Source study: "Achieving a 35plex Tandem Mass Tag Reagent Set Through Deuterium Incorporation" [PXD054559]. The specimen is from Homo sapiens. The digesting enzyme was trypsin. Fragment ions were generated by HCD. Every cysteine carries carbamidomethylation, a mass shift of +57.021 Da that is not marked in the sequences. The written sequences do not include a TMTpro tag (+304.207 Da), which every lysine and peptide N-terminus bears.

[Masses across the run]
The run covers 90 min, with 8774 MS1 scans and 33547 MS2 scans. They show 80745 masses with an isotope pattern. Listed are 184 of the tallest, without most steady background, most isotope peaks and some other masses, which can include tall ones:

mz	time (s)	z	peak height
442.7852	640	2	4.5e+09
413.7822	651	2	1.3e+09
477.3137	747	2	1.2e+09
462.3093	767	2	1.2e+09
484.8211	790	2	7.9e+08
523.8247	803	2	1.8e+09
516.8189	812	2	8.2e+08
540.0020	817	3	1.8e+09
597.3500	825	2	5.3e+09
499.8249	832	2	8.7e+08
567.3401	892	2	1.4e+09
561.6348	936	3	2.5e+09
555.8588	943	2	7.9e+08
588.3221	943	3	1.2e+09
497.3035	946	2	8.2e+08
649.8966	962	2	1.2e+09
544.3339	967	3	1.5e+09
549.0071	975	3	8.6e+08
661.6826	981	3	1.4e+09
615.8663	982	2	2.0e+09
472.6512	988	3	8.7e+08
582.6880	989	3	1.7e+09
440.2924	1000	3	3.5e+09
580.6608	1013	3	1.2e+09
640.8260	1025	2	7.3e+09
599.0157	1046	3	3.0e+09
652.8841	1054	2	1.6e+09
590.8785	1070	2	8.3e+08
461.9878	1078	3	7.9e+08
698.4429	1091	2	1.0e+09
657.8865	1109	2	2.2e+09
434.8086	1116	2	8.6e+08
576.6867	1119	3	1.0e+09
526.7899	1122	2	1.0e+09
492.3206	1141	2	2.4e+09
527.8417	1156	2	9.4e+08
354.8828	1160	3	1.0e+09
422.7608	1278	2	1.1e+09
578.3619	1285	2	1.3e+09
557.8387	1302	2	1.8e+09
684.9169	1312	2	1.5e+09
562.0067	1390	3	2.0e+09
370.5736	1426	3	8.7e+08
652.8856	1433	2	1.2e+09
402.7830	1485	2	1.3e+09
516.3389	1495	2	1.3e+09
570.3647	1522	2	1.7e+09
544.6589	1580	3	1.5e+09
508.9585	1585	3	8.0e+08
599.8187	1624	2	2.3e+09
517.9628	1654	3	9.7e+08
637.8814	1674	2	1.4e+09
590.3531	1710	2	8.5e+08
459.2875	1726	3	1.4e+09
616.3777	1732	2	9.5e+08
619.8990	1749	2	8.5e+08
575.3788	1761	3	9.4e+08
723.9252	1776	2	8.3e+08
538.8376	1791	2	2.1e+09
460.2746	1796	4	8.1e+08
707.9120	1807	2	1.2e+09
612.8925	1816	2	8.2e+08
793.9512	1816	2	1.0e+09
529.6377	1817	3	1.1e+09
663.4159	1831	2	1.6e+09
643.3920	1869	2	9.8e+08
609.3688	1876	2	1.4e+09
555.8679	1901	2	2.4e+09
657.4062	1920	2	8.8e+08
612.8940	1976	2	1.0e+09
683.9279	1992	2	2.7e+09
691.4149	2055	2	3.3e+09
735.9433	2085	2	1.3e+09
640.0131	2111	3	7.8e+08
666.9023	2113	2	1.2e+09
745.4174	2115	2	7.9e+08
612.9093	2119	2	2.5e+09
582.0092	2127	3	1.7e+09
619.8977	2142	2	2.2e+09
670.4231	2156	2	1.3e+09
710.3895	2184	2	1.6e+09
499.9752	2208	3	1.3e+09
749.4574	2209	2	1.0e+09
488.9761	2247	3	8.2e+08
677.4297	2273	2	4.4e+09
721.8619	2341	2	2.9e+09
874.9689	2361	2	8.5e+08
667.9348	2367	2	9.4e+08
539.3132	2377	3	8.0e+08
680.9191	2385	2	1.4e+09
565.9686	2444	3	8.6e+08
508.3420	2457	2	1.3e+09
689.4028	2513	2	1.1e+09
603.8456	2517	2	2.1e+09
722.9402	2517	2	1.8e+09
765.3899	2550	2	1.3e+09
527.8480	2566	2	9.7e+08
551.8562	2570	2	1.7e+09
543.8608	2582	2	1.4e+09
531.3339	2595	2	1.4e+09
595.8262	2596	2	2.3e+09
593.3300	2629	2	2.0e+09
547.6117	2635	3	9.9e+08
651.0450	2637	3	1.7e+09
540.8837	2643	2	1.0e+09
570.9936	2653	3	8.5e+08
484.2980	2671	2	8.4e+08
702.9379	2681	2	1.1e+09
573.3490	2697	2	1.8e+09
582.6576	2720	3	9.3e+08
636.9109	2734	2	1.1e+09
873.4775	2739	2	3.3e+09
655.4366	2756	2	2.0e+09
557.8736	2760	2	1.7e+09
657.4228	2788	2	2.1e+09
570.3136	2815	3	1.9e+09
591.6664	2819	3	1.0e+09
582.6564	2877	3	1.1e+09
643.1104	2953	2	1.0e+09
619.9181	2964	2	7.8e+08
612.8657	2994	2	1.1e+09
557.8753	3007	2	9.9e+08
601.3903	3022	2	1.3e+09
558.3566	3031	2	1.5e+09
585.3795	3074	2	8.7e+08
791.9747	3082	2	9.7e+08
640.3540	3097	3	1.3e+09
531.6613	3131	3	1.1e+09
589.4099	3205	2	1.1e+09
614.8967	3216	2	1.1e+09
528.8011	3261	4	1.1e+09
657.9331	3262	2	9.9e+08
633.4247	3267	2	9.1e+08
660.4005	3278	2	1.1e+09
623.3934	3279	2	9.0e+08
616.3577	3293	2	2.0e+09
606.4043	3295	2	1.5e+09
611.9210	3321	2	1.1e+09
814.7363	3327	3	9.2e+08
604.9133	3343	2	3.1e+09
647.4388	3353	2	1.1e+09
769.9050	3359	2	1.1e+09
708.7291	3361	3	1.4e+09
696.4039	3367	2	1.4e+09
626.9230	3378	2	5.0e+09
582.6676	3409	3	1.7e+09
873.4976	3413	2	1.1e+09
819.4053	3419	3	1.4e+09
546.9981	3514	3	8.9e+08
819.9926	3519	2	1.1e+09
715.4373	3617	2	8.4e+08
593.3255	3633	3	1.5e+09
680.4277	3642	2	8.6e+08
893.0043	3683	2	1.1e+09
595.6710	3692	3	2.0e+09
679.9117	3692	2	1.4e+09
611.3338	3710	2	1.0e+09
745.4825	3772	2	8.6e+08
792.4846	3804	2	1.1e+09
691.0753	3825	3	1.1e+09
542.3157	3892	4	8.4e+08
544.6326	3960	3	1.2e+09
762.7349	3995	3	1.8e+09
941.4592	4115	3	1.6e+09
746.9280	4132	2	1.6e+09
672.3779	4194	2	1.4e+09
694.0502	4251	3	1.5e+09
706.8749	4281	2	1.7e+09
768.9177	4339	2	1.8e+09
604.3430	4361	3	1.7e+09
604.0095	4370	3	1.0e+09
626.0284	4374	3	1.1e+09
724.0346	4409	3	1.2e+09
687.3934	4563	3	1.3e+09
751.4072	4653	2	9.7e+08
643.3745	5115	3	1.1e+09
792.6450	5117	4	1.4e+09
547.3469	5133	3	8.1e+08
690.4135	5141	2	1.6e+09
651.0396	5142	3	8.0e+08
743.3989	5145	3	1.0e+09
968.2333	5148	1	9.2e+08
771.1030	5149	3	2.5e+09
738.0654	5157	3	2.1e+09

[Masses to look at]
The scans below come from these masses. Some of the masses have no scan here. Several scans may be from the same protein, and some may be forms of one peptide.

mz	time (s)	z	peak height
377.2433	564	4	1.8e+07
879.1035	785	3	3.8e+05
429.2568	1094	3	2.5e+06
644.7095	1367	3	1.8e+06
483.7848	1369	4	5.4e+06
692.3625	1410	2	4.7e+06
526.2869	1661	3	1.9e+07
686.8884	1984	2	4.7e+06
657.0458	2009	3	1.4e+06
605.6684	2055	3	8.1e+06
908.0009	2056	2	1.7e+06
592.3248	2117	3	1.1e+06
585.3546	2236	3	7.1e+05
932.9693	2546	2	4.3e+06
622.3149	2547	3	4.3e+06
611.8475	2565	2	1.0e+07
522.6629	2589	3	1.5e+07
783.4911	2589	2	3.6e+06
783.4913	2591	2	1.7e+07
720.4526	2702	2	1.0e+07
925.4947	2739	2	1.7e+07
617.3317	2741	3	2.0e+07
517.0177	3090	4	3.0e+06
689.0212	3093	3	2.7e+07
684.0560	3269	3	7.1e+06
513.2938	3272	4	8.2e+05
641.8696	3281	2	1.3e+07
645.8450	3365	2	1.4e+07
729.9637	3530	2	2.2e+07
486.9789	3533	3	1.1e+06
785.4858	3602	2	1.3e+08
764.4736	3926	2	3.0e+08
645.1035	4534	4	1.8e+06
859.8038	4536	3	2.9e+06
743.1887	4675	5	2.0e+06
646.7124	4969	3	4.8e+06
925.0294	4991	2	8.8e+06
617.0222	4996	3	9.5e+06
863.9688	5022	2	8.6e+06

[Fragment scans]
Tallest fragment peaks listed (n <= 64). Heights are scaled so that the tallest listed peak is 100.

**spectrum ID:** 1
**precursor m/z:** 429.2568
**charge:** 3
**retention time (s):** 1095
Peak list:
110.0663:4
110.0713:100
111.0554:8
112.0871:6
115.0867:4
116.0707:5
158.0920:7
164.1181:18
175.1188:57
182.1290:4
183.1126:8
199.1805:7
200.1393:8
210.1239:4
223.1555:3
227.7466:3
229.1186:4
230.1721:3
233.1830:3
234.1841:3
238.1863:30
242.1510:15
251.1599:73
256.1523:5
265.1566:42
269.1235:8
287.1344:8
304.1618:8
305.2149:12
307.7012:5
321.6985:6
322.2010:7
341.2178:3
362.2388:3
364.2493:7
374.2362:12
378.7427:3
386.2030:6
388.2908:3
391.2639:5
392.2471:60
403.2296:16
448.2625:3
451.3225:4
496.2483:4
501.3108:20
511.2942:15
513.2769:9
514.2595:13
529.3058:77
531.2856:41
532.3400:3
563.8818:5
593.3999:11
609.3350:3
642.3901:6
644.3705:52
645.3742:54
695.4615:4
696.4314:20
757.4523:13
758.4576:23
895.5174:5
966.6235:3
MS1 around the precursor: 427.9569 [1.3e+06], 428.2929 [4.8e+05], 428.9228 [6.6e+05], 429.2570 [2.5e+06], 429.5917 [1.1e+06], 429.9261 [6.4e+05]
Best match: SHLIQVER
Conf.: very strong, 99%
Runners-up: none
Peak labels: 110.0713 -> imm(H), 112.0871 -> imm(R-NH3), 158.0920 -> y1-NH3, 175.1188 -> y1, 229.1186 -> VE internal, 242.1510 -> IQ internal, 256.1523 -> b2-H2O^2, 265.1566 -> b2^2, 287.1344 -> y2-NH3, 304.1618 -> y2, 305.2149 -> intact tag, 321.6985 -> b3^2, 341.2178 -> IQV internal, 364.2493 -> a1, 386.2030 -> y3-NH3, 392.2471 -> b1, 403.2296 -> y3, 501.3108 -> a2, 511.2942 -> b2-H2O, 513.2769 -> y4-H2O, 514.2595 -> y4-NH3, 529.3058 -> b2, 531.2856 -> y4, 642.3901 -> b3, 644.3705 -> y5, 757.4523 -> y6

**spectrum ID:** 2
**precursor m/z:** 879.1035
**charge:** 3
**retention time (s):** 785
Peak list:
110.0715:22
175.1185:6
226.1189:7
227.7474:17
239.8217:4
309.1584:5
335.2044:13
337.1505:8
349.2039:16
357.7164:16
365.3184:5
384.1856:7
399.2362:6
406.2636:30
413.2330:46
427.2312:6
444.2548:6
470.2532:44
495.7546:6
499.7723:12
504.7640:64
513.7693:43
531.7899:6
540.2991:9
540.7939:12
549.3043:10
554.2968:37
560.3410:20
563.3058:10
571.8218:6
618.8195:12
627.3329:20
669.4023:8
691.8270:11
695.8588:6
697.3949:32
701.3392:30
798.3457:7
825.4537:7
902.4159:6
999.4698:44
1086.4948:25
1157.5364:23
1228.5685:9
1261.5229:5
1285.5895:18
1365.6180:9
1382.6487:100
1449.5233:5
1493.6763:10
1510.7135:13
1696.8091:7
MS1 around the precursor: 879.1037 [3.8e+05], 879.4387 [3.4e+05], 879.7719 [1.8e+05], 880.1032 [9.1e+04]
Best match: TPGHQNSVQPGAASPSNPCPATR
Conf.: very strong, 99%
Runners-up: none
Peak labels: 110.0715 -> imm(H), 175.1185 -> y1, 226.1189 -> QP internal, 349.2039 -> b4^2, 384.1856 -> PGAAS internal, 406.2636 -> b1, 413.2330 -> b5^2, 427.2312 -> y4-NH3, 444.2548 -> y4, 470.2532 -> b6^2, 504.7640 -> b7-H2O^2, 513.7693 -> b7^2, 554.2968 -> b8-H2O^2, 560.3410 -> b3, 563.3058 -> b8^2, 618.8195 -> b9-NH3^2, 627.3329 -> b9^2, 669.4023 -> a4, 691.8270 -> y14^2, 695.8588 -> b11-NH3^2, 697.3949 -> b4, 701.3392 -> y6, 798.3457 -> y7-NH3, 825.4537 -> b5, 902.4159 -> y8, 999.4698 -> y9, 1086.4948 -> y10, 1157.5364 -> y11, 1228.5685 -> y12, 1285.5895 -> y13, 1365.6180 -> y14-NH3, 1382.6487 -> y14, 1493.6763 -> y15-NH3, 1510.7135 -> y15, 1696.8091 -> y17

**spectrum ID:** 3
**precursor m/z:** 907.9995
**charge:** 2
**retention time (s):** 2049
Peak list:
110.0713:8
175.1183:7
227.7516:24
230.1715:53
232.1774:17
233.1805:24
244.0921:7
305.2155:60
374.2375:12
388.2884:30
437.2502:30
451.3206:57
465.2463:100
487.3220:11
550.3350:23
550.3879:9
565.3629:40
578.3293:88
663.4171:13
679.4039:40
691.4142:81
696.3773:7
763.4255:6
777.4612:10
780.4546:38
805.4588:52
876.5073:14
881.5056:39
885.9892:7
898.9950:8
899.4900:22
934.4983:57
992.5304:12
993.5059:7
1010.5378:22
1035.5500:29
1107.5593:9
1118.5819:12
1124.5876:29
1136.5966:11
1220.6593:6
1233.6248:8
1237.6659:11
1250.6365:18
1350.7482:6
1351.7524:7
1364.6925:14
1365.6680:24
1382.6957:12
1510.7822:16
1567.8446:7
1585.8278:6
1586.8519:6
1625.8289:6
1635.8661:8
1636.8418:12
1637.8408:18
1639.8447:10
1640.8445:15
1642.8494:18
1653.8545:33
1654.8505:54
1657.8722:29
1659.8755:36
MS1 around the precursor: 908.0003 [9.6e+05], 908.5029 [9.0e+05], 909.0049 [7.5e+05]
Best match: CLLNETTNNK
Conf.: very strong, 99%
Runners-up: none
Peak labels: 244.0921 -> NE internal, 305.2155 -> intact tag, 437.2502 -> a1, 451.3206 -> y1, 465.2463 -> b1, 550.3350 -> a2, 565.3629 -> y2, 578.3293 -> b2, 663.4171 -> a3, 679.4039 -> y3, 691.4142 -> b3, 763.4255 -> y4-NH3, 777.4612 -> a4, 780.4546 -> y4, 805.4588 -> b4, 881.5056 -> y5, 898.9950 -> p-H2O^2, 899.4900 -> p-NH3^2, 934.4983 -> b5, 992.5304 -> y6-H2O, 1010.5378 -> y6, 1035.5500 -> b6, 1107.5593 -> y7-NH3, 1118.5819 -> b7-H2O, 1124.5876 -> y7, 1136.5966 -> b7, 1233.6248 -> b8-NH3, 1237.6659 -> y8, 1250.6365 -> b8, 1350.7482 -> y9, 1351.7524 -> y9+i, 1364.6925 -> b9

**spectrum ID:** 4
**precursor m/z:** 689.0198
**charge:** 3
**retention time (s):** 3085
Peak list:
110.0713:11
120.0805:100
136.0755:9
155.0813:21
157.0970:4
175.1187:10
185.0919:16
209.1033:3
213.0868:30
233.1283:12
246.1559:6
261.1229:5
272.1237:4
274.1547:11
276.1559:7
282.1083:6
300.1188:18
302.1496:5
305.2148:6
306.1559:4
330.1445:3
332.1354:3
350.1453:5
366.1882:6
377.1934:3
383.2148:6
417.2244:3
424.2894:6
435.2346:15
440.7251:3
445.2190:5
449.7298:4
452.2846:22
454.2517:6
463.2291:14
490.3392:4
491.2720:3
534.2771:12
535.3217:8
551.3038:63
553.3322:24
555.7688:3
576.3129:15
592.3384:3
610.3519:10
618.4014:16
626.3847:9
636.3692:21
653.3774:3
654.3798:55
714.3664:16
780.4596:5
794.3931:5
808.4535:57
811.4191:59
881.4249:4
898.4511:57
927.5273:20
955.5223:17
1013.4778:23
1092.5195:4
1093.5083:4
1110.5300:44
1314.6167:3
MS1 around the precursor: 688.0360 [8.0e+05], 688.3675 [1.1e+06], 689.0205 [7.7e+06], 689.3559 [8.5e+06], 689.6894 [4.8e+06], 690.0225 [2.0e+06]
Best match: FTTPGFPDSPYPAHAR
Conf.: very strong, 99%
Runners-up: none
Peak labels: 110.0713 -> imm(H), 120.0805 -> imm(F), 136.0755 -> imm(Y), 155.0813 -> PG internal, 157.0970 -> SP-CO internal, 175.1187 -> y1, 185.0919 -> SP internal, 209.1033 -> AH internal, 213.0868 -> PD internal, 233.1283 -> PY-CO internal, 246.1559 -> y2, 261.1229 -> PY internal, 276.1559 -> y5^2, 282.1083 -> PDS-H2O internal, 300.1188 -> PDS internal, 302.1496 -> PGF internal, 305.2148 -> intact tag, 306.1559 -> PAH internal, 366.1882 -> y3-NH3, 377.1934 -> PAHA internal, 383.2148 -> y3, 424.2894 -> a1, 440.7251 -> y8-H2O^2, 449.7298 -> y8^2, 452.2846 -> b1, 454.2517 -> y4, 534.2771 -> y5-NH3, 535.3217 -> b2-H2O, 551.3038 -> y5, 553.3322 -> b2, 555.7688 -> y10^2, 626.3847 -> a3, 636.3692 -> b3-H2O, 654.3798 -> b3, 714.3664 -> y6, 780.4596 -> a5, 794.3931 -> y7-NH3, 808.4535 -> b5, 811.4191 -> y7, 881.4249 -> y8-NH3, 898.4511 -> y8, 927.5273 -> a6, 955.5223 -> b6, 1013.4778 -> y9, 1092.5195 -> y10-H2O, 1093.5083 -> y10-NH3, 1110.5300 -> y10, 1314.6167 -> y12

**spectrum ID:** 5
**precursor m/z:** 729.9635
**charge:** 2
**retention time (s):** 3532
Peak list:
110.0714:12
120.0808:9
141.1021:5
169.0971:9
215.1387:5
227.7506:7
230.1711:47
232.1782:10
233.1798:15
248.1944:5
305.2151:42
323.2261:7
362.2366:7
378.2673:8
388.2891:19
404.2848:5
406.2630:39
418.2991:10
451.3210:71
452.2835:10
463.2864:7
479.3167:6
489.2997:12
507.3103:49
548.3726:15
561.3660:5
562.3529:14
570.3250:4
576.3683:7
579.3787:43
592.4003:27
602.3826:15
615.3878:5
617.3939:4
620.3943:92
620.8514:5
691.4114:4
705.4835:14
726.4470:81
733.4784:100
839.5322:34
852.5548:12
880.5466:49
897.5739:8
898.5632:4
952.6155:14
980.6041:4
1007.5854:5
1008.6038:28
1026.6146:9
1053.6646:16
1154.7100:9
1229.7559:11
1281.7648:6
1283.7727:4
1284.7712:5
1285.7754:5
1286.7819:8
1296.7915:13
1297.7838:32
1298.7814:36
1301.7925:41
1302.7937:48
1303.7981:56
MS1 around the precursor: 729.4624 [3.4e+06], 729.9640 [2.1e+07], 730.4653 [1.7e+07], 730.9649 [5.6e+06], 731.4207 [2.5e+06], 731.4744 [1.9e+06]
Best match: TTLLFQK
Conf.: very strong, 99%
Runners-up: none
Peak labels: 120.0808 -> imm(F), 215.1387 -> TL internal, 305.2151 -> intact tag, 378.2673 -> a1, 406.2630 -> b1, 451.3210 -> y1, 479.3167 -> a2, 489.2997 -> b2-H2O, 507.3103 -> b2, 561.3660 -> y2-H2O, 562.3529 -> y2-NH3, 579.3787 -> y2, 592.4003 -> a3, 602.3826 -> b3-H2O, 620.3943 -> b3, 705.4835 -> a4, 726.4470 -> y3, 733.4784 -> b4, 839.5322 -> y4, 852.5548 -> a5, 880.5466 -> b5, 952.6155 -> y5, 980.6041 -> a6, 1008.6038 -> b6, 1053.6646 -> y6

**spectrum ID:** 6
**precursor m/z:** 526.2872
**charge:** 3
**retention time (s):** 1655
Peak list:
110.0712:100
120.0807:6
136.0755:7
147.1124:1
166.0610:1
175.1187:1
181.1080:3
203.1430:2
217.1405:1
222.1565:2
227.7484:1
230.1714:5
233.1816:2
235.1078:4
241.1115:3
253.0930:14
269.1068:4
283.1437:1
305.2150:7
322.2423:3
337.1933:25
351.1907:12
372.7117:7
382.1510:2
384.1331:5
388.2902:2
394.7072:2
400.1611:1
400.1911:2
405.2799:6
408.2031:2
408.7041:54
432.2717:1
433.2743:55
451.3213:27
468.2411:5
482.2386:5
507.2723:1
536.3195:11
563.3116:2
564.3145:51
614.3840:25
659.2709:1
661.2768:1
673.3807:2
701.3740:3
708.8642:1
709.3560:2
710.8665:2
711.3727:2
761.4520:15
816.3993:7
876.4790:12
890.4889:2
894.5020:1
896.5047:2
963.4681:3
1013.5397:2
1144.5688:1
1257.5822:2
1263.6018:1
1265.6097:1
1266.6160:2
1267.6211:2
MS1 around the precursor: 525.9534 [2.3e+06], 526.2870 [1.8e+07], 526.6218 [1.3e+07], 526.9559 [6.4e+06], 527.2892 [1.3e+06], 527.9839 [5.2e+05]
Best match: QMHDFYK
Conf.: very strong, 99%
Runners-up: none
Peak labels: 110.0712 -> imm(H), 120.0807 -> imm(F), 136.0755 -> imm(Y), 241.1115 -> MH-CO internal, 253.0930 -> HD internal, 269.1068 -> MH internal, 305.2150 -> intact tag, 351.1907 -> b3^2, 384.1331 -> MHD internal, 400.1611 -> HDF internal, 400.1911 -> b4-NH3^2, 405.2799 -> a1, 408.7041 -> b4^2, 433.2743 -> b1, 451.3213 -> y1, 482.2386 -> b5^2, 507.2723 -> y5^2, 536.3195 -> a2, 564.3145 -> b2, 614.3840 -> y2, 673.3807 -> a3, 701.3740 -> b3, 761.4520 -> y3, 816.3993 -> b4, 876.4790 -> y4, 963.4681 -> b5, 1013.5397 -> y5

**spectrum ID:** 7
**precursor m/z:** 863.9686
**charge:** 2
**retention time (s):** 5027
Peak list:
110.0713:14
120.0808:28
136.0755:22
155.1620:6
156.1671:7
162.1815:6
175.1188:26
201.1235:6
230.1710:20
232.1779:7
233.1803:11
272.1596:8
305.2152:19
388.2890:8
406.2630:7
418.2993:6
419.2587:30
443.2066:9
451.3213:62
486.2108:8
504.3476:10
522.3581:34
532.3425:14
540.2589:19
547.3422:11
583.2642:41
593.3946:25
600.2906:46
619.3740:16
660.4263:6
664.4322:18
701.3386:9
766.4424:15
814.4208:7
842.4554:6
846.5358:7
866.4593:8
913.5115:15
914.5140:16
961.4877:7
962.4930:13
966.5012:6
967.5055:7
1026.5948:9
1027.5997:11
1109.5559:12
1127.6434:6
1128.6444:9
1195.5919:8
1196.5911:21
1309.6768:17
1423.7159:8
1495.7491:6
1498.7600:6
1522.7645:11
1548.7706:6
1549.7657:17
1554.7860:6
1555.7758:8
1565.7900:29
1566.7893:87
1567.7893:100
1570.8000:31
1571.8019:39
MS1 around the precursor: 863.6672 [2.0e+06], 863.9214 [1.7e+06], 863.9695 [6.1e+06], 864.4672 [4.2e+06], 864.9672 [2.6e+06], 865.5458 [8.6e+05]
Best match: NLSFFLTPPCAR
Conf.: very strong, 99%
Runners-up: none
Peak labels: 120.0808 -> imm(F), 175.1188 -> y1, 305.2152 -> intact tag, 419.2587 -> b1, 486.2108 -> y4-NH3, 504.3476 -> a2, 532.3425 -> b2, 583.2642 -> y5-NH3, 600.2906 -> y5, 619.3740 -> b3, 701.3386 -> y6, 766.4424 -> b4, 814.4208 -> y7, 913.5115 -> b5, 914.5140 -> b5+i, 961.4877 -> y8, 1026.5948 -> b6, 1027.5997 -> b6+i, 1127.6434 -> b7, 1195.5919 -> y10

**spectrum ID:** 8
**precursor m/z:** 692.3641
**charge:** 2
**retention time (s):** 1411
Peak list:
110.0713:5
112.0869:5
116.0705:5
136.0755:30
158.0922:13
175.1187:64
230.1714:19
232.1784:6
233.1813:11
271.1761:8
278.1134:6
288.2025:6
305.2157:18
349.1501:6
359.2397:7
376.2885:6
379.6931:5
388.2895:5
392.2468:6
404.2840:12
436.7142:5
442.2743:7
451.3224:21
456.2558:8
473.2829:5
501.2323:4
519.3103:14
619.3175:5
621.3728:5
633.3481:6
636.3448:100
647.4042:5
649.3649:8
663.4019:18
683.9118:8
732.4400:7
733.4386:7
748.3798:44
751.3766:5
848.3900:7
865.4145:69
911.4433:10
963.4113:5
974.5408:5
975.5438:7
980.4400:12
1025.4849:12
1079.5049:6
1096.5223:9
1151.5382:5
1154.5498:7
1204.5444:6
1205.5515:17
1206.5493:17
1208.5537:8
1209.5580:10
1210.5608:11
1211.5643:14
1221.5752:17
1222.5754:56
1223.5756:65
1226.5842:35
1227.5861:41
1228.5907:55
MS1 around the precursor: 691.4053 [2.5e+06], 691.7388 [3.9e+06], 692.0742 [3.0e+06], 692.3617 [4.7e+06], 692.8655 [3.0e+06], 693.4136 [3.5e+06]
Best match: VDNDYNALR
Conf.: very strong, 99%
Runners-up: none
Peak labels: 112.0869 -> imm(R-NH3), 136.0755 -> imm(Y), 158.0922 -> y1-NH3, 175.1187 -> y1, 271.1761 -> y2-NH3, 278.1134 -> YN internal, 288.2025 -> y2, 305.2157 -> intact tag, 349.1501 -> YNA internal, 359.2397 -> y3, 376.2885 -> a1, 404.2840 -> b1, 456.2558 -> y4-NH3, 473.2829 -> y4, 519.3103 -> b2, 619.3175 -> y5-NH3, 633.3481 -> b3, 636.3448 -> y5, 748.3798 -> b4, 751.3766 -> y6, 848.3900 -> y7-NH3, 865.4145 -> y7, 911.4433 -> b5, 963.4113 -> y8-NH3, 980.4400 -> y8, 1025.4849 -> b6, 1079.5049 -> b7-NH3, 1096.5223 -> b7

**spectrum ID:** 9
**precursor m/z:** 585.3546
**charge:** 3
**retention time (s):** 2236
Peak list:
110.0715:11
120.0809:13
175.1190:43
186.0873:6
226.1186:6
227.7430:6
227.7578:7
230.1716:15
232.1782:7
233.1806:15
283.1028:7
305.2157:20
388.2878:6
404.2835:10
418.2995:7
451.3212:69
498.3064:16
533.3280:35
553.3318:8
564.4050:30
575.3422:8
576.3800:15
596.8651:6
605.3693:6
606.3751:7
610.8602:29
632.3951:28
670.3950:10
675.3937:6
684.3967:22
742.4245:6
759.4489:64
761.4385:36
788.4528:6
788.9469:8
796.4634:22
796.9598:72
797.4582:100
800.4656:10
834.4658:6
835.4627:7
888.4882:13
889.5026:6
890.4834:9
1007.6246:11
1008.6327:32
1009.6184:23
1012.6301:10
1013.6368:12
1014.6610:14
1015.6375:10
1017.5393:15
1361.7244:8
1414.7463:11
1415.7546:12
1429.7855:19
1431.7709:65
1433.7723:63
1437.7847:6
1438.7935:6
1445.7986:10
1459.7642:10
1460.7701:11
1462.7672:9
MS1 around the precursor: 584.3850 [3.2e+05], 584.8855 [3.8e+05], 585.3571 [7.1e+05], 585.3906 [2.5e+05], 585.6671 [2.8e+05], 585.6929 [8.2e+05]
Best match: KEEPGAFVIR
Conf.: very strong, 99%
Runners-up: none
Peak labels: 120.0809 -> imm(F), 175.1190 -> y1, 226.1186 -> PGA internal, 305.2157 -> intact tag, 498.3064 -> b3^2, 575.3422 -> b5^2, 605.3693 -> y5, 610.8602 -> b6^2, 675.3937 -> b7-H2O^2, 684.3967 -> b7^2, 742.4245 -> y7-NH3, 759.4489 -> y7, 888.4882 -> y8, 1017.5393 -> y9

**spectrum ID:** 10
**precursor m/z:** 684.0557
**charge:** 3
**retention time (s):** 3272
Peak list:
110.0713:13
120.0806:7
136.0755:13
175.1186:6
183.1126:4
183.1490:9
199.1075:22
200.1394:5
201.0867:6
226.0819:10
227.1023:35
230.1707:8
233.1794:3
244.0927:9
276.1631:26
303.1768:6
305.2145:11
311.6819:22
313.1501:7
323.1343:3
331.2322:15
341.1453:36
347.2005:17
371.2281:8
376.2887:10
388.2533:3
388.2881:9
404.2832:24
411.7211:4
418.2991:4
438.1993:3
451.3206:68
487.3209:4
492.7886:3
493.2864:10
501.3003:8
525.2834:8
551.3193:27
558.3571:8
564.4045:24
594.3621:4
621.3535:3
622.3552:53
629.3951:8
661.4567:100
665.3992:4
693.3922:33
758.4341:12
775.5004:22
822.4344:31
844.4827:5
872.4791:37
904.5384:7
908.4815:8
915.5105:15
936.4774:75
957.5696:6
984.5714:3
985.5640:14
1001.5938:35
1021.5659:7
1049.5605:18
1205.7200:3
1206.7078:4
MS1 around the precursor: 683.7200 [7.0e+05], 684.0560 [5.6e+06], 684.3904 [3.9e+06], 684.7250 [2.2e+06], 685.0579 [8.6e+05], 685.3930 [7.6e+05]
Best match: VM(ox)AAENIPENPLK
Conf.: very strong, 99%
Runners-up: none
Peak labels: 199.1075 -> PE-CO internal, 201.0867 -> AE internal, 226.0819 -> EN-H2O internal, 227.1023 -> PE internal, 244.0927 -> EN internal, 305.2145 -> intact tag, 323.1343 -> PEN-H2O internal, 331.2322 -> y3^2, 341.1453 -> PEN internal, 376.2887 -> a1, 388.2533 -> y4^2, 404.2832 -> b1, 438.1993 -> PENP internal, 451.3206 -> y1, 487.3209 -> b2-CH4SO, 492.7886 -> y6-NH3^2, 501.3003 -> y6^2, 551.3193 -> b2, 558.3571 -> b3-CH4SO, 564.4045 -> y2, 594.3621 -> a3, 622.3552 -> b3, 629.3951 -> b4-CH4SO, 661.4567 -> y3, 665.3992 -> a4, 693.3922 -> b4, 758.4341 -> b5-CH4SO, 775.5004 -> y4, 822.4344 -> b5, 872.4791 -> b6-CH4SO, 904.5384 -> y5, 908.4815 -> a6, 936.4774 -> b6, 984.5714 -> y6-NH3, 985.5640 -> b7-CH4SO, 1001.5938 -> y6, 1021.5659 -> a7, 1049.5605 -> b7

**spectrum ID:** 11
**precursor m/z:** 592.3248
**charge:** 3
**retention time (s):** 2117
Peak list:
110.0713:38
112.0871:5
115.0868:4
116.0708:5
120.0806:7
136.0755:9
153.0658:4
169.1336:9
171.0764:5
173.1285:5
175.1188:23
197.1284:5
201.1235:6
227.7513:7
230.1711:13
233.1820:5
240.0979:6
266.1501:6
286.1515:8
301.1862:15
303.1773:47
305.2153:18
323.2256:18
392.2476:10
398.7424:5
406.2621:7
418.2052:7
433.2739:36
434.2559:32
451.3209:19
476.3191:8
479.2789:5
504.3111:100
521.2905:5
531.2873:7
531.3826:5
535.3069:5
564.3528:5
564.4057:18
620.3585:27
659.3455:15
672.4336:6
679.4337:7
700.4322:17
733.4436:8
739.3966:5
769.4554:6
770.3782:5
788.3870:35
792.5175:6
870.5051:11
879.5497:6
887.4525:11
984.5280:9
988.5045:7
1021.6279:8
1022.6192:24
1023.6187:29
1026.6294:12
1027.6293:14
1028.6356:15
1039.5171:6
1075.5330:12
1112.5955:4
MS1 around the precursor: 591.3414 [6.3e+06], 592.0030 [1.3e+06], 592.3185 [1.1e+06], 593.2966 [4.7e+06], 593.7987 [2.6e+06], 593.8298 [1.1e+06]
Best match: QAPVSTVEQLDQR
Conf.: very strong, 99%
Runners-up: none
Peak labels: 112.0871 -> imm(R-NH3), 169.1336 -> PV-CO internal, 173.1285 -> TV-CO internal, 175.1188 -> y1, 197.1284 -> PV internal, 201.1235 -> TV internal, 266.1501 -> y4^2, 286.1515 -> y2-NH3, 303.1773 -> y2, 305.2153 -> intact tag, 418.2052 -> y3, 433.2739 -> b1, 476.3191 -> a2, 504.3111 -> b2, 531.2873 -> y4, 659.3455 -> y5, 672.4336 -> a4, 700.4322 -> b4, 769.4554 -> b5-H2O, 770.3782 -> y6-H2O, 788.3870 -> y6, 870.5051 -> b6-H2O, 887.4525 -> y7, 988.5045 -> y8, 1075.5330 -> y9

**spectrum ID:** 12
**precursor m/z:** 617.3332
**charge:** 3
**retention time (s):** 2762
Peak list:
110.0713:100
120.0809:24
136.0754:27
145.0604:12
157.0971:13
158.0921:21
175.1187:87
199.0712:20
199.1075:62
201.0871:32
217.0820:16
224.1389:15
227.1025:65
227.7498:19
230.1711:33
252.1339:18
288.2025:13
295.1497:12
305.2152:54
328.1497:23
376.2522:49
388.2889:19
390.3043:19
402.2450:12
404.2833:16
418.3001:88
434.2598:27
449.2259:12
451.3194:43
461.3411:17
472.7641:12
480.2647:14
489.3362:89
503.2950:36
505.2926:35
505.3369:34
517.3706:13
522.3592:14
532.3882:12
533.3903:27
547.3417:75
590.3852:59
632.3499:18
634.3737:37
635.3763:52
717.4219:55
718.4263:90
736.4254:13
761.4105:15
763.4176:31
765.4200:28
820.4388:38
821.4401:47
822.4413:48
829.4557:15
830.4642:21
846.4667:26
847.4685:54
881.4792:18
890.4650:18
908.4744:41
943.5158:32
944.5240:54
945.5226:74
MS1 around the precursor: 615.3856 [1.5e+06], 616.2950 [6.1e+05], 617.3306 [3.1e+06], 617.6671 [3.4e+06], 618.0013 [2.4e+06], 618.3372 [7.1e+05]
Best match: LESEGSPETLTNLR
Conf.: very strong, 99%
Runners-up: none
Peak labels: 158.0921 -> y1-NH3, 175.1187 -> y1, 288.2025 -> y2, 305.2152 -> intact tag, 328.1497 -> PET internal, 390.3043 -> a1, 402.2450 -> y3, 418.3001 -> b1, 503.2950 -> y4, 547.3417 -> b2, 634.3737 -> b3, 717.4219 -> y6, 763.4176 -> b4, 820.4388 -> b5, 846.4667 -> y7, 943.5158 -> y8

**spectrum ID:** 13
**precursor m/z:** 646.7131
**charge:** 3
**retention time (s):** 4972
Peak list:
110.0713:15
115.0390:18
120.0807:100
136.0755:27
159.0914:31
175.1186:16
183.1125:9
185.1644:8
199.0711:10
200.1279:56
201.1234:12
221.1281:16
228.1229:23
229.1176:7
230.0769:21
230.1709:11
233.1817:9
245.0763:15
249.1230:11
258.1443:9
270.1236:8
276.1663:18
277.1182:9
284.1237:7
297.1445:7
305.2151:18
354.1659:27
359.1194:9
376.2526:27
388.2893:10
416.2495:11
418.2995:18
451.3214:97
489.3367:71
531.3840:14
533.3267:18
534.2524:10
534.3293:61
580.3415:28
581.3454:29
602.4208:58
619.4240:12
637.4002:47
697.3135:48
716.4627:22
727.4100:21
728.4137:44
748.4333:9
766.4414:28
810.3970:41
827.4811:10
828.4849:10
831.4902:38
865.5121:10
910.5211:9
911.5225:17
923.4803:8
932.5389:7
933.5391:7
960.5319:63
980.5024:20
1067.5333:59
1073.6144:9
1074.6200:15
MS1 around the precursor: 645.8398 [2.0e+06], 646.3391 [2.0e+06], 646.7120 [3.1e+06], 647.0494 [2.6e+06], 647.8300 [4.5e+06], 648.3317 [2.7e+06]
Best match: ALINDELVEWK
Conf.: very strong, 99%
Runners-up: none
Peak labels: 159.0914 -> imm(W), 305.2151 -> intact tag, 359.1194 -> NDE internal, 376.2526 -> b1, 451.3214 -> y1, 489.3367 -> b2, 602.4208 -> b3, 637.4002 -> y2, 716.4627 -> b4, 748.4333 -> y3-H2O, 766.4414 -> y3, 831.4902 -> b5, 865.5121 -> y4, 932.5389 -> a6, 933.5391 -> a6+i, 960.5319 -> b6, 1073.6144 -> b7

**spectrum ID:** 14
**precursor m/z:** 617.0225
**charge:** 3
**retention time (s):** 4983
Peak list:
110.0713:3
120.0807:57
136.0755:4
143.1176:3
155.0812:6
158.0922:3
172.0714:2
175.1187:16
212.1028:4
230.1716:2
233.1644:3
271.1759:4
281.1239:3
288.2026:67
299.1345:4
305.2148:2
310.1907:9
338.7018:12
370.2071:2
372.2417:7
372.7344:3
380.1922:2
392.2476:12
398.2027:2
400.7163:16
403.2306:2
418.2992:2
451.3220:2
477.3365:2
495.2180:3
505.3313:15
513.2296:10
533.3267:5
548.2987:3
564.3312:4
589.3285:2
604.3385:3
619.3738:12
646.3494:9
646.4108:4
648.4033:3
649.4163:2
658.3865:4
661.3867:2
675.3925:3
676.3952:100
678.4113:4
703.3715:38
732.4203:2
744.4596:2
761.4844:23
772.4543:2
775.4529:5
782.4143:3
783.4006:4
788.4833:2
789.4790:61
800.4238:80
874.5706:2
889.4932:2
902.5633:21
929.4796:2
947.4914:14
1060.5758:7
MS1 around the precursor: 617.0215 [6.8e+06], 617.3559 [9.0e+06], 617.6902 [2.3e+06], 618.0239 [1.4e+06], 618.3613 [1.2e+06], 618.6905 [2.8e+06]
Best match: SINGILFPGGSVDLR
Conf.: very strong, 99%
Runners-up: none
Peak labels: 120.0807 -> imm(F), 155.0812 -> PG internal, 158.0922 -> y1-NH3, 172.0714 -> NG internal, 175.1187 -> y1, 212.1028 -> PGG internal, 271.1759 -> y2-NH3, 288.2026 -> y2, 299.1345 -> PGGS internal, 305.2148 -> intact tag, 392.2476 -> b1, 398.2027 -> PGGSV internal, 400.7163 -> y8^2, 403.2306 -> y3, 477.3365 -> a2, 505.3313 -> b2, 513.2296 -> PGGSVD internal, 589.3285 -> y5, 619.3738 -> b3, 646.3494 -> y6, 648.4033 -> a4, 658.3865 -> b4-H2O, 676.3952 -> b4, 703.3715 -> y7, 761.4844 -> a5, 772.4543 -> b5-NH3, 782.4143 -> y8-H2O, 783.4006 -> y8-NH3, 789.4790 -> b5, 800.4238 -> y8, 874.5706 -> a6, 902.5633 -> b6, 929.4796 -> y9-H2O, 947.4914 -> y9, 1060.5758 -> y10

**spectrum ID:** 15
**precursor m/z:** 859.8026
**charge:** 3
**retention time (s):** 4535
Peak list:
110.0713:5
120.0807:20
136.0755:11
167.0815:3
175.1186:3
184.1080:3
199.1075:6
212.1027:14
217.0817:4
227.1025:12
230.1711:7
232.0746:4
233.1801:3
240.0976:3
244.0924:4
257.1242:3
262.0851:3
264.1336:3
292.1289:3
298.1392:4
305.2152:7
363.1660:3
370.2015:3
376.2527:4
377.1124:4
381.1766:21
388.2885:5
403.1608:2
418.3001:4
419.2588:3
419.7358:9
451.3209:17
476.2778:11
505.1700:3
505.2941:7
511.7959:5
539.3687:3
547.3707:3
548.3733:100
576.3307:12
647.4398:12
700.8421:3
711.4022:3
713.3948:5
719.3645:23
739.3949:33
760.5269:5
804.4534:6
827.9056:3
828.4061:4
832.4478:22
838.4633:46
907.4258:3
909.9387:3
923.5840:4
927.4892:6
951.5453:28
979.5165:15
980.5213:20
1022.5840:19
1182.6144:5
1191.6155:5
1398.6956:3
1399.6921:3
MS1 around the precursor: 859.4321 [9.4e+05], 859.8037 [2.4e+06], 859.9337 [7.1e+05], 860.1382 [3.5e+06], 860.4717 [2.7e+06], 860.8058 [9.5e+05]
Best match: AEAYVLACTDQQYLVPK
Conf.: very strong, 99%
Runners-up: none
Peak labels: 136.0755 -> imm(Y), 217.0817 -> TD internal, 232.0746 -> AC internal, 244.0924 -> DQ internal, 257.1242 -> QQ internal, 262.0851 -> CT internal, 264.1336 -> QY-CO internal, 292.1289 -> QY internal, 305.2152 -> intact tag, 376.2527 -> b1, 377.1124 -> CTD internal, 451.3209 -> y1, 505.1700 -> CTDQ internal, 505.2941 -> b2, 548.3733 -> y2, 576.3307 -> b3, 647.4398 -> y3, 711.4022 -> a4, 739.3949 -> b4, 760.5269 -> y4, 838.4633 -> b5, 923.5840 -> y5, 951.5453 -> b6, 1022.5840 -> b7, 1182.6144 -> b8, 1398.6956 -> b10, 1399.6921 -> b10+i

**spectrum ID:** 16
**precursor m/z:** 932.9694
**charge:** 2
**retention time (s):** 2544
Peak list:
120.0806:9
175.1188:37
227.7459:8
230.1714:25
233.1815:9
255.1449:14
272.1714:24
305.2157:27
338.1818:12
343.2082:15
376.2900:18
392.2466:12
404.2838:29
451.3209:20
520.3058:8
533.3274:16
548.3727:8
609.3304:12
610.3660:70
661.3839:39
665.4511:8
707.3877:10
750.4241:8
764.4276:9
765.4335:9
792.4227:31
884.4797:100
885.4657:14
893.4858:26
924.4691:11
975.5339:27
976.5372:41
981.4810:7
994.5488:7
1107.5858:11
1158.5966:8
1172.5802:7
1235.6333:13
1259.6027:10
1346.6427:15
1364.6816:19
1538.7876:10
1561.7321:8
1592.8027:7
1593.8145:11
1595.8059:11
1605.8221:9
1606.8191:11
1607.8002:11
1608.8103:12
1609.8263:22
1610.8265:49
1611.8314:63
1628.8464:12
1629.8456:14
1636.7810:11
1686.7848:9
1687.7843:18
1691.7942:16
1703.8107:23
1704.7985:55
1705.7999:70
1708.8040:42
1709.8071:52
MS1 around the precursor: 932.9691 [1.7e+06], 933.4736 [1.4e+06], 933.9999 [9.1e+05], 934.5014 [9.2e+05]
Best match: SQSSSAEQSFLFSR
Conf.: strong, 90%
Runners-up: none
Peak labels: 120.0806 -> imm(F), 175.1188 -> y1, 305.2157 -> intact tag, 392.2466 -> b1, 520.3058 -> b2, 981.4810 -> b7

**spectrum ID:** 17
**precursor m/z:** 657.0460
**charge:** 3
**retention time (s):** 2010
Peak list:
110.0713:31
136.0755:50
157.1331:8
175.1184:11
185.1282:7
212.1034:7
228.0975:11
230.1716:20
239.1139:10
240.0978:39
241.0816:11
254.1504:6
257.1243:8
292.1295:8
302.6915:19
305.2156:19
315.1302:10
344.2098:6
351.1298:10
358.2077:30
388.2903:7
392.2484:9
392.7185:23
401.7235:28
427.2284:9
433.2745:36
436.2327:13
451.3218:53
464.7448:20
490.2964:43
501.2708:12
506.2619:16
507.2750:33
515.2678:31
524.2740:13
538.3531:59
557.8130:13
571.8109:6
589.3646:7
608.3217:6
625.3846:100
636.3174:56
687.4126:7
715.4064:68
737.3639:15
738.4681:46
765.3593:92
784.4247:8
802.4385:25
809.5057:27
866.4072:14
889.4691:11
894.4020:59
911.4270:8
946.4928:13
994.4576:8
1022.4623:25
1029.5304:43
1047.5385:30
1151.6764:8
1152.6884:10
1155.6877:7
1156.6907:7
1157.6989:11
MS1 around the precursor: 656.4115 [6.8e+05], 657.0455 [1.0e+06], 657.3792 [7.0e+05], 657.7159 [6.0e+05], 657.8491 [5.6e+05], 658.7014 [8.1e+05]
Best match: QGPQSSGTLALSSK
Conf.: very strong, 99%
Runners-up: none
Peak labels: 305.2156 -> intact tag, 433.2745 -> b1, 451.3218 -> y1, 490.2964 -> b2, 538.3531 -> y2, 625.3846 -> y3, 687.4126 -> a4, 715.4064 -> b4, 738.4681 -> y4, 784.4247 -> b5-H2O, 802.4385 -> b5, 809.5057 -> y5, 889.4691 -> b6, 946.4928 -> b7, 1029.5304 -> b8-H2O, 1047.5385 -> b8

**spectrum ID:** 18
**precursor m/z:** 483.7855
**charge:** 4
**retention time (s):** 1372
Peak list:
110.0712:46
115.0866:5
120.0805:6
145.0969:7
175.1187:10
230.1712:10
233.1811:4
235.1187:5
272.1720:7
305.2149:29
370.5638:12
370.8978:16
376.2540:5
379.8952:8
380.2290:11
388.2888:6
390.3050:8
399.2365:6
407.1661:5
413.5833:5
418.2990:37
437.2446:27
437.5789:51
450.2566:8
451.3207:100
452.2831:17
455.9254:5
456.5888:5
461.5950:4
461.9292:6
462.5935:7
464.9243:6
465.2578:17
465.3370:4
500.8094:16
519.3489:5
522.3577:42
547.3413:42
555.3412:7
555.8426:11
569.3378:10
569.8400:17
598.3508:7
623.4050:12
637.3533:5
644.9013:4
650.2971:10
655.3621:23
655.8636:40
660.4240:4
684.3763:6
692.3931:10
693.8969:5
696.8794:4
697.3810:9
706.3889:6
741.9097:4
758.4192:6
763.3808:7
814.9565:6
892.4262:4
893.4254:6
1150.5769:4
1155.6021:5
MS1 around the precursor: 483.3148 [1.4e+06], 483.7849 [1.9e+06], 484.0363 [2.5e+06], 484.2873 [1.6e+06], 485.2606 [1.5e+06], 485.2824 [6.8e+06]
Best match: LELSRPHGDTAK
Conf.: very strong, 99%
Runners-up: none
Peak labels: 110.0712 -> imm(H), 235.1187 -> PH internal, 305.2149 -> intact tag, 379.8952 -> b7^3, 380.2290 -> b7^3+i, 390.3050 -> a1, 407.1661 -> PHGD internal, 418.2990 -> b1, 437.2446 -> b9^3, 451.3207 -> y1, 452.2831 -> b5^2, 500.8094 -> b6^2, 519.3489 -> a2, 522.3577 -> y2, 547.3413 -> b2, 569.3378 -> b7^2, 623.4050 -> y3, 655.3621 -> b9^2, 660.4240 -> b3, 696.8794 -> b10-H2O^2

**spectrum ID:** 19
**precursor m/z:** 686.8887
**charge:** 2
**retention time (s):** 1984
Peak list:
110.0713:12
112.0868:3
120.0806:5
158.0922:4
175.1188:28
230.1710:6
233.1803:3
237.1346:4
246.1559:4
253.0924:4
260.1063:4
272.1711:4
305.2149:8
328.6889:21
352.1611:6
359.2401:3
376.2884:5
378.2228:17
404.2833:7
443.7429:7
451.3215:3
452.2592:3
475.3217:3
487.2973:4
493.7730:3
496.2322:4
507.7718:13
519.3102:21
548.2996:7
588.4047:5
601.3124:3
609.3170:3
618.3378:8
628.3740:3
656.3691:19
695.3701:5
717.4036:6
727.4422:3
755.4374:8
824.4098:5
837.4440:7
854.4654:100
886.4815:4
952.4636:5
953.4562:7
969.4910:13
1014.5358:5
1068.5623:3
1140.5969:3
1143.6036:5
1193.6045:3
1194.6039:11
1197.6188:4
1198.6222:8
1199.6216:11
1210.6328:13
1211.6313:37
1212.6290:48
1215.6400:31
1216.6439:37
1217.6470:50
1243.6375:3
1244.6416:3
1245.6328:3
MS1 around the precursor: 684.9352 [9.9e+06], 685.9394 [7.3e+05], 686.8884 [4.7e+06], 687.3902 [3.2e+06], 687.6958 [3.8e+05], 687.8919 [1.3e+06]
Best match: VDHVMQLAR
Conf.: very strong, 99%
Runners-up: none
Peak labels: 110.0713 -> imm(H), 112.0868 -> imm(R-NH3), 158.0922 -> y1-NH3, 175.1188 -> y1, 237.1346 -> HV internal, 246.1559 -> y2, 253.0924 -> DH internal, 260.1063 -> MQ internal, 305.2149 -> intact tag, 352.1611 -> DHV internal, 359.2401 -> y3, 376.2884 -> a1, 378.2228 -> b4^2, 404.2833 -> b1, 443.7429 -> b5^2, 487.2973 -> y4, 496.2322 -> HVMQ internal, 507.7718 -> b6^2, 519.3102 -> b2, 601.3124 -> y5-NH3, 618.3378 -> y5, 628.3740 -> a3, 656.3691 -> b3, 717.4036 -> y6, 727.4422 -> a4, 755.4374 -> b4, 837.4440 -> y7-NH3, 854.4654 -> y7, 886.4815 -> b5, 952.4636 -> y8-NH3, 969.4910 -> y8, 1014.5358 -> b6

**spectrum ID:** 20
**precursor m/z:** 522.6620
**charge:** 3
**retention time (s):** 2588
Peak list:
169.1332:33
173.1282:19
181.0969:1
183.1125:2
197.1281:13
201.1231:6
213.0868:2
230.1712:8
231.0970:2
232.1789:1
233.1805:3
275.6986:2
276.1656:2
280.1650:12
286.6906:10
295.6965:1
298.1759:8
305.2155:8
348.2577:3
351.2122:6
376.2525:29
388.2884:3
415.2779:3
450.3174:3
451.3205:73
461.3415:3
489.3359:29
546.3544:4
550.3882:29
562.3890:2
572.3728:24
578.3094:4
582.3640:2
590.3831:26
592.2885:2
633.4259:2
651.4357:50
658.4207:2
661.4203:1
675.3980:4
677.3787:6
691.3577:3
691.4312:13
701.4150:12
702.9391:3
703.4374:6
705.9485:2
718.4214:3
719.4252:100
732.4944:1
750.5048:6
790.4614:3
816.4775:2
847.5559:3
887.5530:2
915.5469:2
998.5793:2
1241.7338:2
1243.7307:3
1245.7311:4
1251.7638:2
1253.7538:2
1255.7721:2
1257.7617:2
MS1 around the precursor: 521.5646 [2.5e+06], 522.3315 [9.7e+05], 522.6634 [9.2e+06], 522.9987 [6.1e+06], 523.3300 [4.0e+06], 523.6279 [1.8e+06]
Best match: AITEPVTVK
Conf.: very strong, 99%
Runners-up: none
Peak labels: 169.1332 -> PV-CO internal, 173.1282 -> VT-CO internal, 183.1125 -> VT-H2O internal, 197.1281 -> PV internal, 201.1231 -> VT internal, 213.0868 -> TE-H2O internal, 231.0970 -> TE internal, 275.6986 -> y2^2, 280.1650 -> PVT-H2O internal, 298.1759 -> PVT internal, 305.2155 -> intact tag, 348.2577 -> a1, 376.2525 -> b1, 415.2779 -> y5-H2O^2, 451.3205 -> y1, 461.3415 -> a2, 489.3359 -> b2, 550.3882 -> y2, 562.3890 -> a3, 572.3728 -> b3-H2O, 590.3831 -> b3, 633.4259 -> y3-H2O, 651.4357 -> y3, 691.4312 -> a4, 701.4150 -> b4-H2O, 719.4252 -> b4, 732.4944 -> y4-H2O, 750.5048 -> y4, 816.4775 -> b5, 847.5559 -> y5, 887.5530 -> a6, 915.5469 -> b6, 998.5793 -> b7-H2O

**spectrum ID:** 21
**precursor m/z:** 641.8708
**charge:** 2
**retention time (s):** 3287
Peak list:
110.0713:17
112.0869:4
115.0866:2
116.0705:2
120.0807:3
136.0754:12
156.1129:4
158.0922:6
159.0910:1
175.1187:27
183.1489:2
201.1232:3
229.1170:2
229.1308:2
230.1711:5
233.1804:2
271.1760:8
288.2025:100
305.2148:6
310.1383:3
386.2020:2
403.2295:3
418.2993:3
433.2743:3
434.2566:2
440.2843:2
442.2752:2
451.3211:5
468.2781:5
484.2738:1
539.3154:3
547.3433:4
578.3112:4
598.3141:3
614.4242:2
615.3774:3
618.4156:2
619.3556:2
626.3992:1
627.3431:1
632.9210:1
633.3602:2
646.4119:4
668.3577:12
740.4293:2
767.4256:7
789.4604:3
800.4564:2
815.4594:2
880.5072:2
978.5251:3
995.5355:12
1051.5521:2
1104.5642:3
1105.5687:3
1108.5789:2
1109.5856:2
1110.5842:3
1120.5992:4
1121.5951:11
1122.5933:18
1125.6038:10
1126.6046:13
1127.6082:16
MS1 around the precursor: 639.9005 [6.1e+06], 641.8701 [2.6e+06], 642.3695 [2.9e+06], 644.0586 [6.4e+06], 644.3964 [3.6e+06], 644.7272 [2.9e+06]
Best match: YAEVLDLR
Conf.: very strong, 99%
Runners-up: none
Peak labels: 112.0869 -> imm(R-NH3), 136.0754 -> imm(Y), 158.0922 -> y1-NH3, 175.1187 -> y1, 201.1232 -> EV-CO internal, 229.1170 -> EV internal, 271.1760 -> y2-NH3, 288.2025 -> y2, 305.2148 -> intact tag, 386.2020 -> y3-NH3, 403.2295 -> y3, 440.2843 -> a1, 468.2781 -> b1, 539.3154 -> b2, 615.3774 -> y5, 633.3602 -> p-NH3^2, 668.3577 -> b3, 767.4256 -> b4, 815.4594 -> y7, 880.5072 -> b5, 995.5355 -> b6

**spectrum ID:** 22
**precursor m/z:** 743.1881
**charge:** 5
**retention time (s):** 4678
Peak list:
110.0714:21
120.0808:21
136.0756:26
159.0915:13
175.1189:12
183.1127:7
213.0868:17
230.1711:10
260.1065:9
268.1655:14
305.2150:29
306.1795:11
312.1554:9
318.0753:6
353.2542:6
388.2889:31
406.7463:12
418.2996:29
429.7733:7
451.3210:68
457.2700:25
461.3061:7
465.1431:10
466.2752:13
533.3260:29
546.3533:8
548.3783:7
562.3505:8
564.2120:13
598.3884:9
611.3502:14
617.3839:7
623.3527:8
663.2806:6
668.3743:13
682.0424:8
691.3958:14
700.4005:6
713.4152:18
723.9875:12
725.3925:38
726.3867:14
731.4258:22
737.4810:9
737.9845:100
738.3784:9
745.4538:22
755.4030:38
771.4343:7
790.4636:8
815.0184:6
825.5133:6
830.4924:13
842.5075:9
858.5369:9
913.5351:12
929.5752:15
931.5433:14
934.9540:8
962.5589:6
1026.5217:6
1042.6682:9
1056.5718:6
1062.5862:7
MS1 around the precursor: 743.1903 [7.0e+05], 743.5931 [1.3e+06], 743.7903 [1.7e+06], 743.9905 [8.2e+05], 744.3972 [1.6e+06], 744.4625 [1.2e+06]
Best match: IDPTVTMMQVEEKPDVTYSDVGGCK
Conf.: strong, 90%
Runners-up: none
Peak labels: 136.0756 -> imm(Y), 305.2150 -> intact tag, 306.1795 -> y2^2, 312.1554 -> PDV internal, 418.2996 -> b1, 451.3210 -> y1, 533.3260 -> b2, 611.3502 -> y2, 668.3743 -> y3, 691.3958 -> EEK internal, 713.4152 -> b4-H2O, 725.3925 -> y4, 731.4258 -> b4, 790.4636 -> VEEK internal, 830.4924 -> b5, 913.5351 -> b6-H2O, 931.5433 -> b6, 1026.5217 -> y7, 1062.5862 -> b7

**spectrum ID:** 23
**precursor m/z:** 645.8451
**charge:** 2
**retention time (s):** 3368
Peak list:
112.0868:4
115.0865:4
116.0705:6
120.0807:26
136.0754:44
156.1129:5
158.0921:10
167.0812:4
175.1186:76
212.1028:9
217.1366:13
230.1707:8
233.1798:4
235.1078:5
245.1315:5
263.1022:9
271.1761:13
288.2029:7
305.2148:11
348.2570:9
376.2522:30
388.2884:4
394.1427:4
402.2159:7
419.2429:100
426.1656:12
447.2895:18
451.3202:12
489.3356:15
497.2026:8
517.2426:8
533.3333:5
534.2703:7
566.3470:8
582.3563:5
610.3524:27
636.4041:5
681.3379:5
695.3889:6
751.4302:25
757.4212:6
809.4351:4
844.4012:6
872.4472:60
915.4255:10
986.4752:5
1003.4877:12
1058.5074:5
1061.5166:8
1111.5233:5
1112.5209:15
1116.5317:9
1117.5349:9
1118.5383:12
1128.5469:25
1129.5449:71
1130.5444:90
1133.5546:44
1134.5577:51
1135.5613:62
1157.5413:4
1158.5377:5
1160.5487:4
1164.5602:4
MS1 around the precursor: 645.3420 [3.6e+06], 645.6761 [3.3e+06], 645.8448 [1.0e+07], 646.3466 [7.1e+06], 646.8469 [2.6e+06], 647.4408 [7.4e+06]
Best match: AAYFDMIR
Conf.: very strong, 99%
Runners-up: none
Peak labels: 112.0868 -> imm(R-NH3), 120.0807 -> imm(F), 136.0754 -> imm(Y), 158.0921 -> y1-NH3, 175.1186 -> y1, 217.1366 -> MI-CO internal, 235.1078 -> AY internal, 245.1315 -> MI internal, 263.1022 -> FD internal, 271.1761 -> y2-NH3, 288.2029 -> y2, 305.2148 -> intact tag, 348.2570 -> a1, 376.2522 -> b1, 394.1427 -> FDM internal, 402.2159 -> y3-NH3, 419.2429 -> y3, 426.1656 -> YFD internal, 447.2895 -> b2, 497.2026 -> AYFD internal, 517.2426 -> y4-NH3, 534.2703 -> y4, 582.3563 -> a3, 610.3524 -> b3, 681.3379 -> y5, 757.4212 -> b4, 844.4012 -> y6, 872.4472 -> b5, 1003.4877 -> b6

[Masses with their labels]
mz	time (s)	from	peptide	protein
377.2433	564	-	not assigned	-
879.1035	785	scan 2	TPGHQNSVQPGAASPSNPCPATR	TNS4
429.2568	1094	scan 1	SHLIQVER	MAD1L1
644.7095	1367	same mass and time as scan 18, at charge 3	LELSRPHGDTAK	GGH
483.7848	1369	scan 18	LELSRPHGDTAK	GGH
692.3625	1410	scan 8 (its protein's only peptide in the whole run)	VDNDYNALR	URI1 (rests on one peptide)
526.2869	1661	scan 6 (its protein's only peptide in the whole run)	QMHDFYK	PCGF6 (rests on one peptide)
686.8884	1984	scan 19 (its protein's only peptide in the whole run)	VDHVMQLAR	ABCB10 (rests on one peptide)
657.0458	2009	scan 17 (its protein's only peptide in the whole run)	QGPQSSGTLALSSK	NYNRIN (rests on one peptide)
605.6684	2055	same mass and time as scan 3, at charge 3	CLLNETTNNK	POLR1A
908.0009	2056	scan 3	CLLNETTNNK	POLR1A
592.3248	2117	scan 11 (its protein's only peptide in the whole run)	QAPVSTVEQLDQR	DDX49 (rests on one peptide)
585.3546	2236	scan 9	KEEPGAFVIR	TNS4
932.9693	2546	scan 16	SQSSSAEQSFLFSR	MAD1L1
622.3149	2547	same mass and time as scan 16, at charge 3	SQSSSAEQSFLFSR	MAD1L1
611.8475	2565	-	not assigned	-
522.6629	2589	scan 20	AITEPVTVK	REL
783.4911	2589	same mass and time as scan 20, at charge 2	AITEPVTVK	REL
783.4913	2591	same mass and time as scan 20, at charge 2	AITEPVTVK	REL
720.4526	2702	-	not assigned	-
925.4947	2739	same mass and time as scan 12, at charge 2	LESEGSPETLTNLR	HACD3
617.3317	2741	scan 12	LESEGSPETLTNLR	HACD3
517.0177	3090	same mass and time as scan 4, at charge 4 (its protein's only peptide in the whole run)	FTTPGFPDSPYPAHAR	ST14 (rests on one peptide)
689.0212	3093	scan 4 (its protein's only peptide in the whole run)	FTTPGFPDSPYPAHAR	ST14 (rests on one peptide)
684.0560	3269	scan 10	VM(ox)AAENIPENPLK	STAT1
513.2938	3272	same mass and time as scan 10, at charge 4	VM(ox)AAENIPENPLK	STAT1
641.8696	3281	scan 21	YAEVLDLR	POLR1A
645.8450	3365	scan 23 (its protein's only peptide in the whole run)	AAYFDMIR	PTPRK (rests on one peptide)
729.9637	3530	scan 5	TTLLFQK	REL
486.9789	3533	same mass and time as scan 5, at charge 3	TTLLFQK	REL
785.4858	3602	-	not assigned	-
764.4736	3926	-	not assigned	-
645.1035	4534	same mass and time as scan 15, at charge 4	AEAYVLACTDQQYLVPK	POLR1A
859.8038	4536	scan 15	AEAYVLACTDQQYLVPK	POLR1A
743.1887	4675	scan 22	IDPTVTMMQVEEKPDVTYSDVGGCK	PSMC2
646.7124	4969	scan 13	ALINDELVEWK	STAT1
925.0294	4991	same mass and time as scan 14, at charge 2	SINGILFPGGSVDLR	GGH
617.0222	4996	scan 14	SINGILFPGGSVDLR	GGH
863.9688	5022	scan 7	NLSFFLTPPCAR	STAT1

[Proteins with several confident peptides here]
- Scans 1 and 16: 2 peptides of Mitotic spindle assembly checkpoint protein MAD1 (MAD1L1, Q9Y6D9). These scans cover residues 62-69 and 482-495 of its 718 residues.
- Scans 2 and 9: 2 peptides of Tensin-4 (TNS4, Q8IZW8). These scans cover residues 391-413 and 465-474 of its 715 residues.
- Scans 3, 15 and 21: 3 peptides of DNA-directed RNA polymerase I subunit RPA1 (POLR1A, O95602). These scans cover residues 606-622, 1562-1571 and 1591-1598 of its 1720 residues.
- Scans 5 and 20: 2 peptides of Proto-oncogene c-Rel (REL, Q04864). These scans cover residues 252-260 and 296-302 of its 619 residues.
- Scans 7, 10 and 13: 3 peptides of Signal transducer and activator of transcription 1-alpha/beta (STAT1, P42224). These scans cover residues 230-240, 483-494 and 653-665 of its 750 residues.
- Scans 14 and 18: 2 peptides of Gamma-glutamyl hydrolase (GGH, Q92820). These scans cover residues 21-32 and 89-103 of its 318 residues.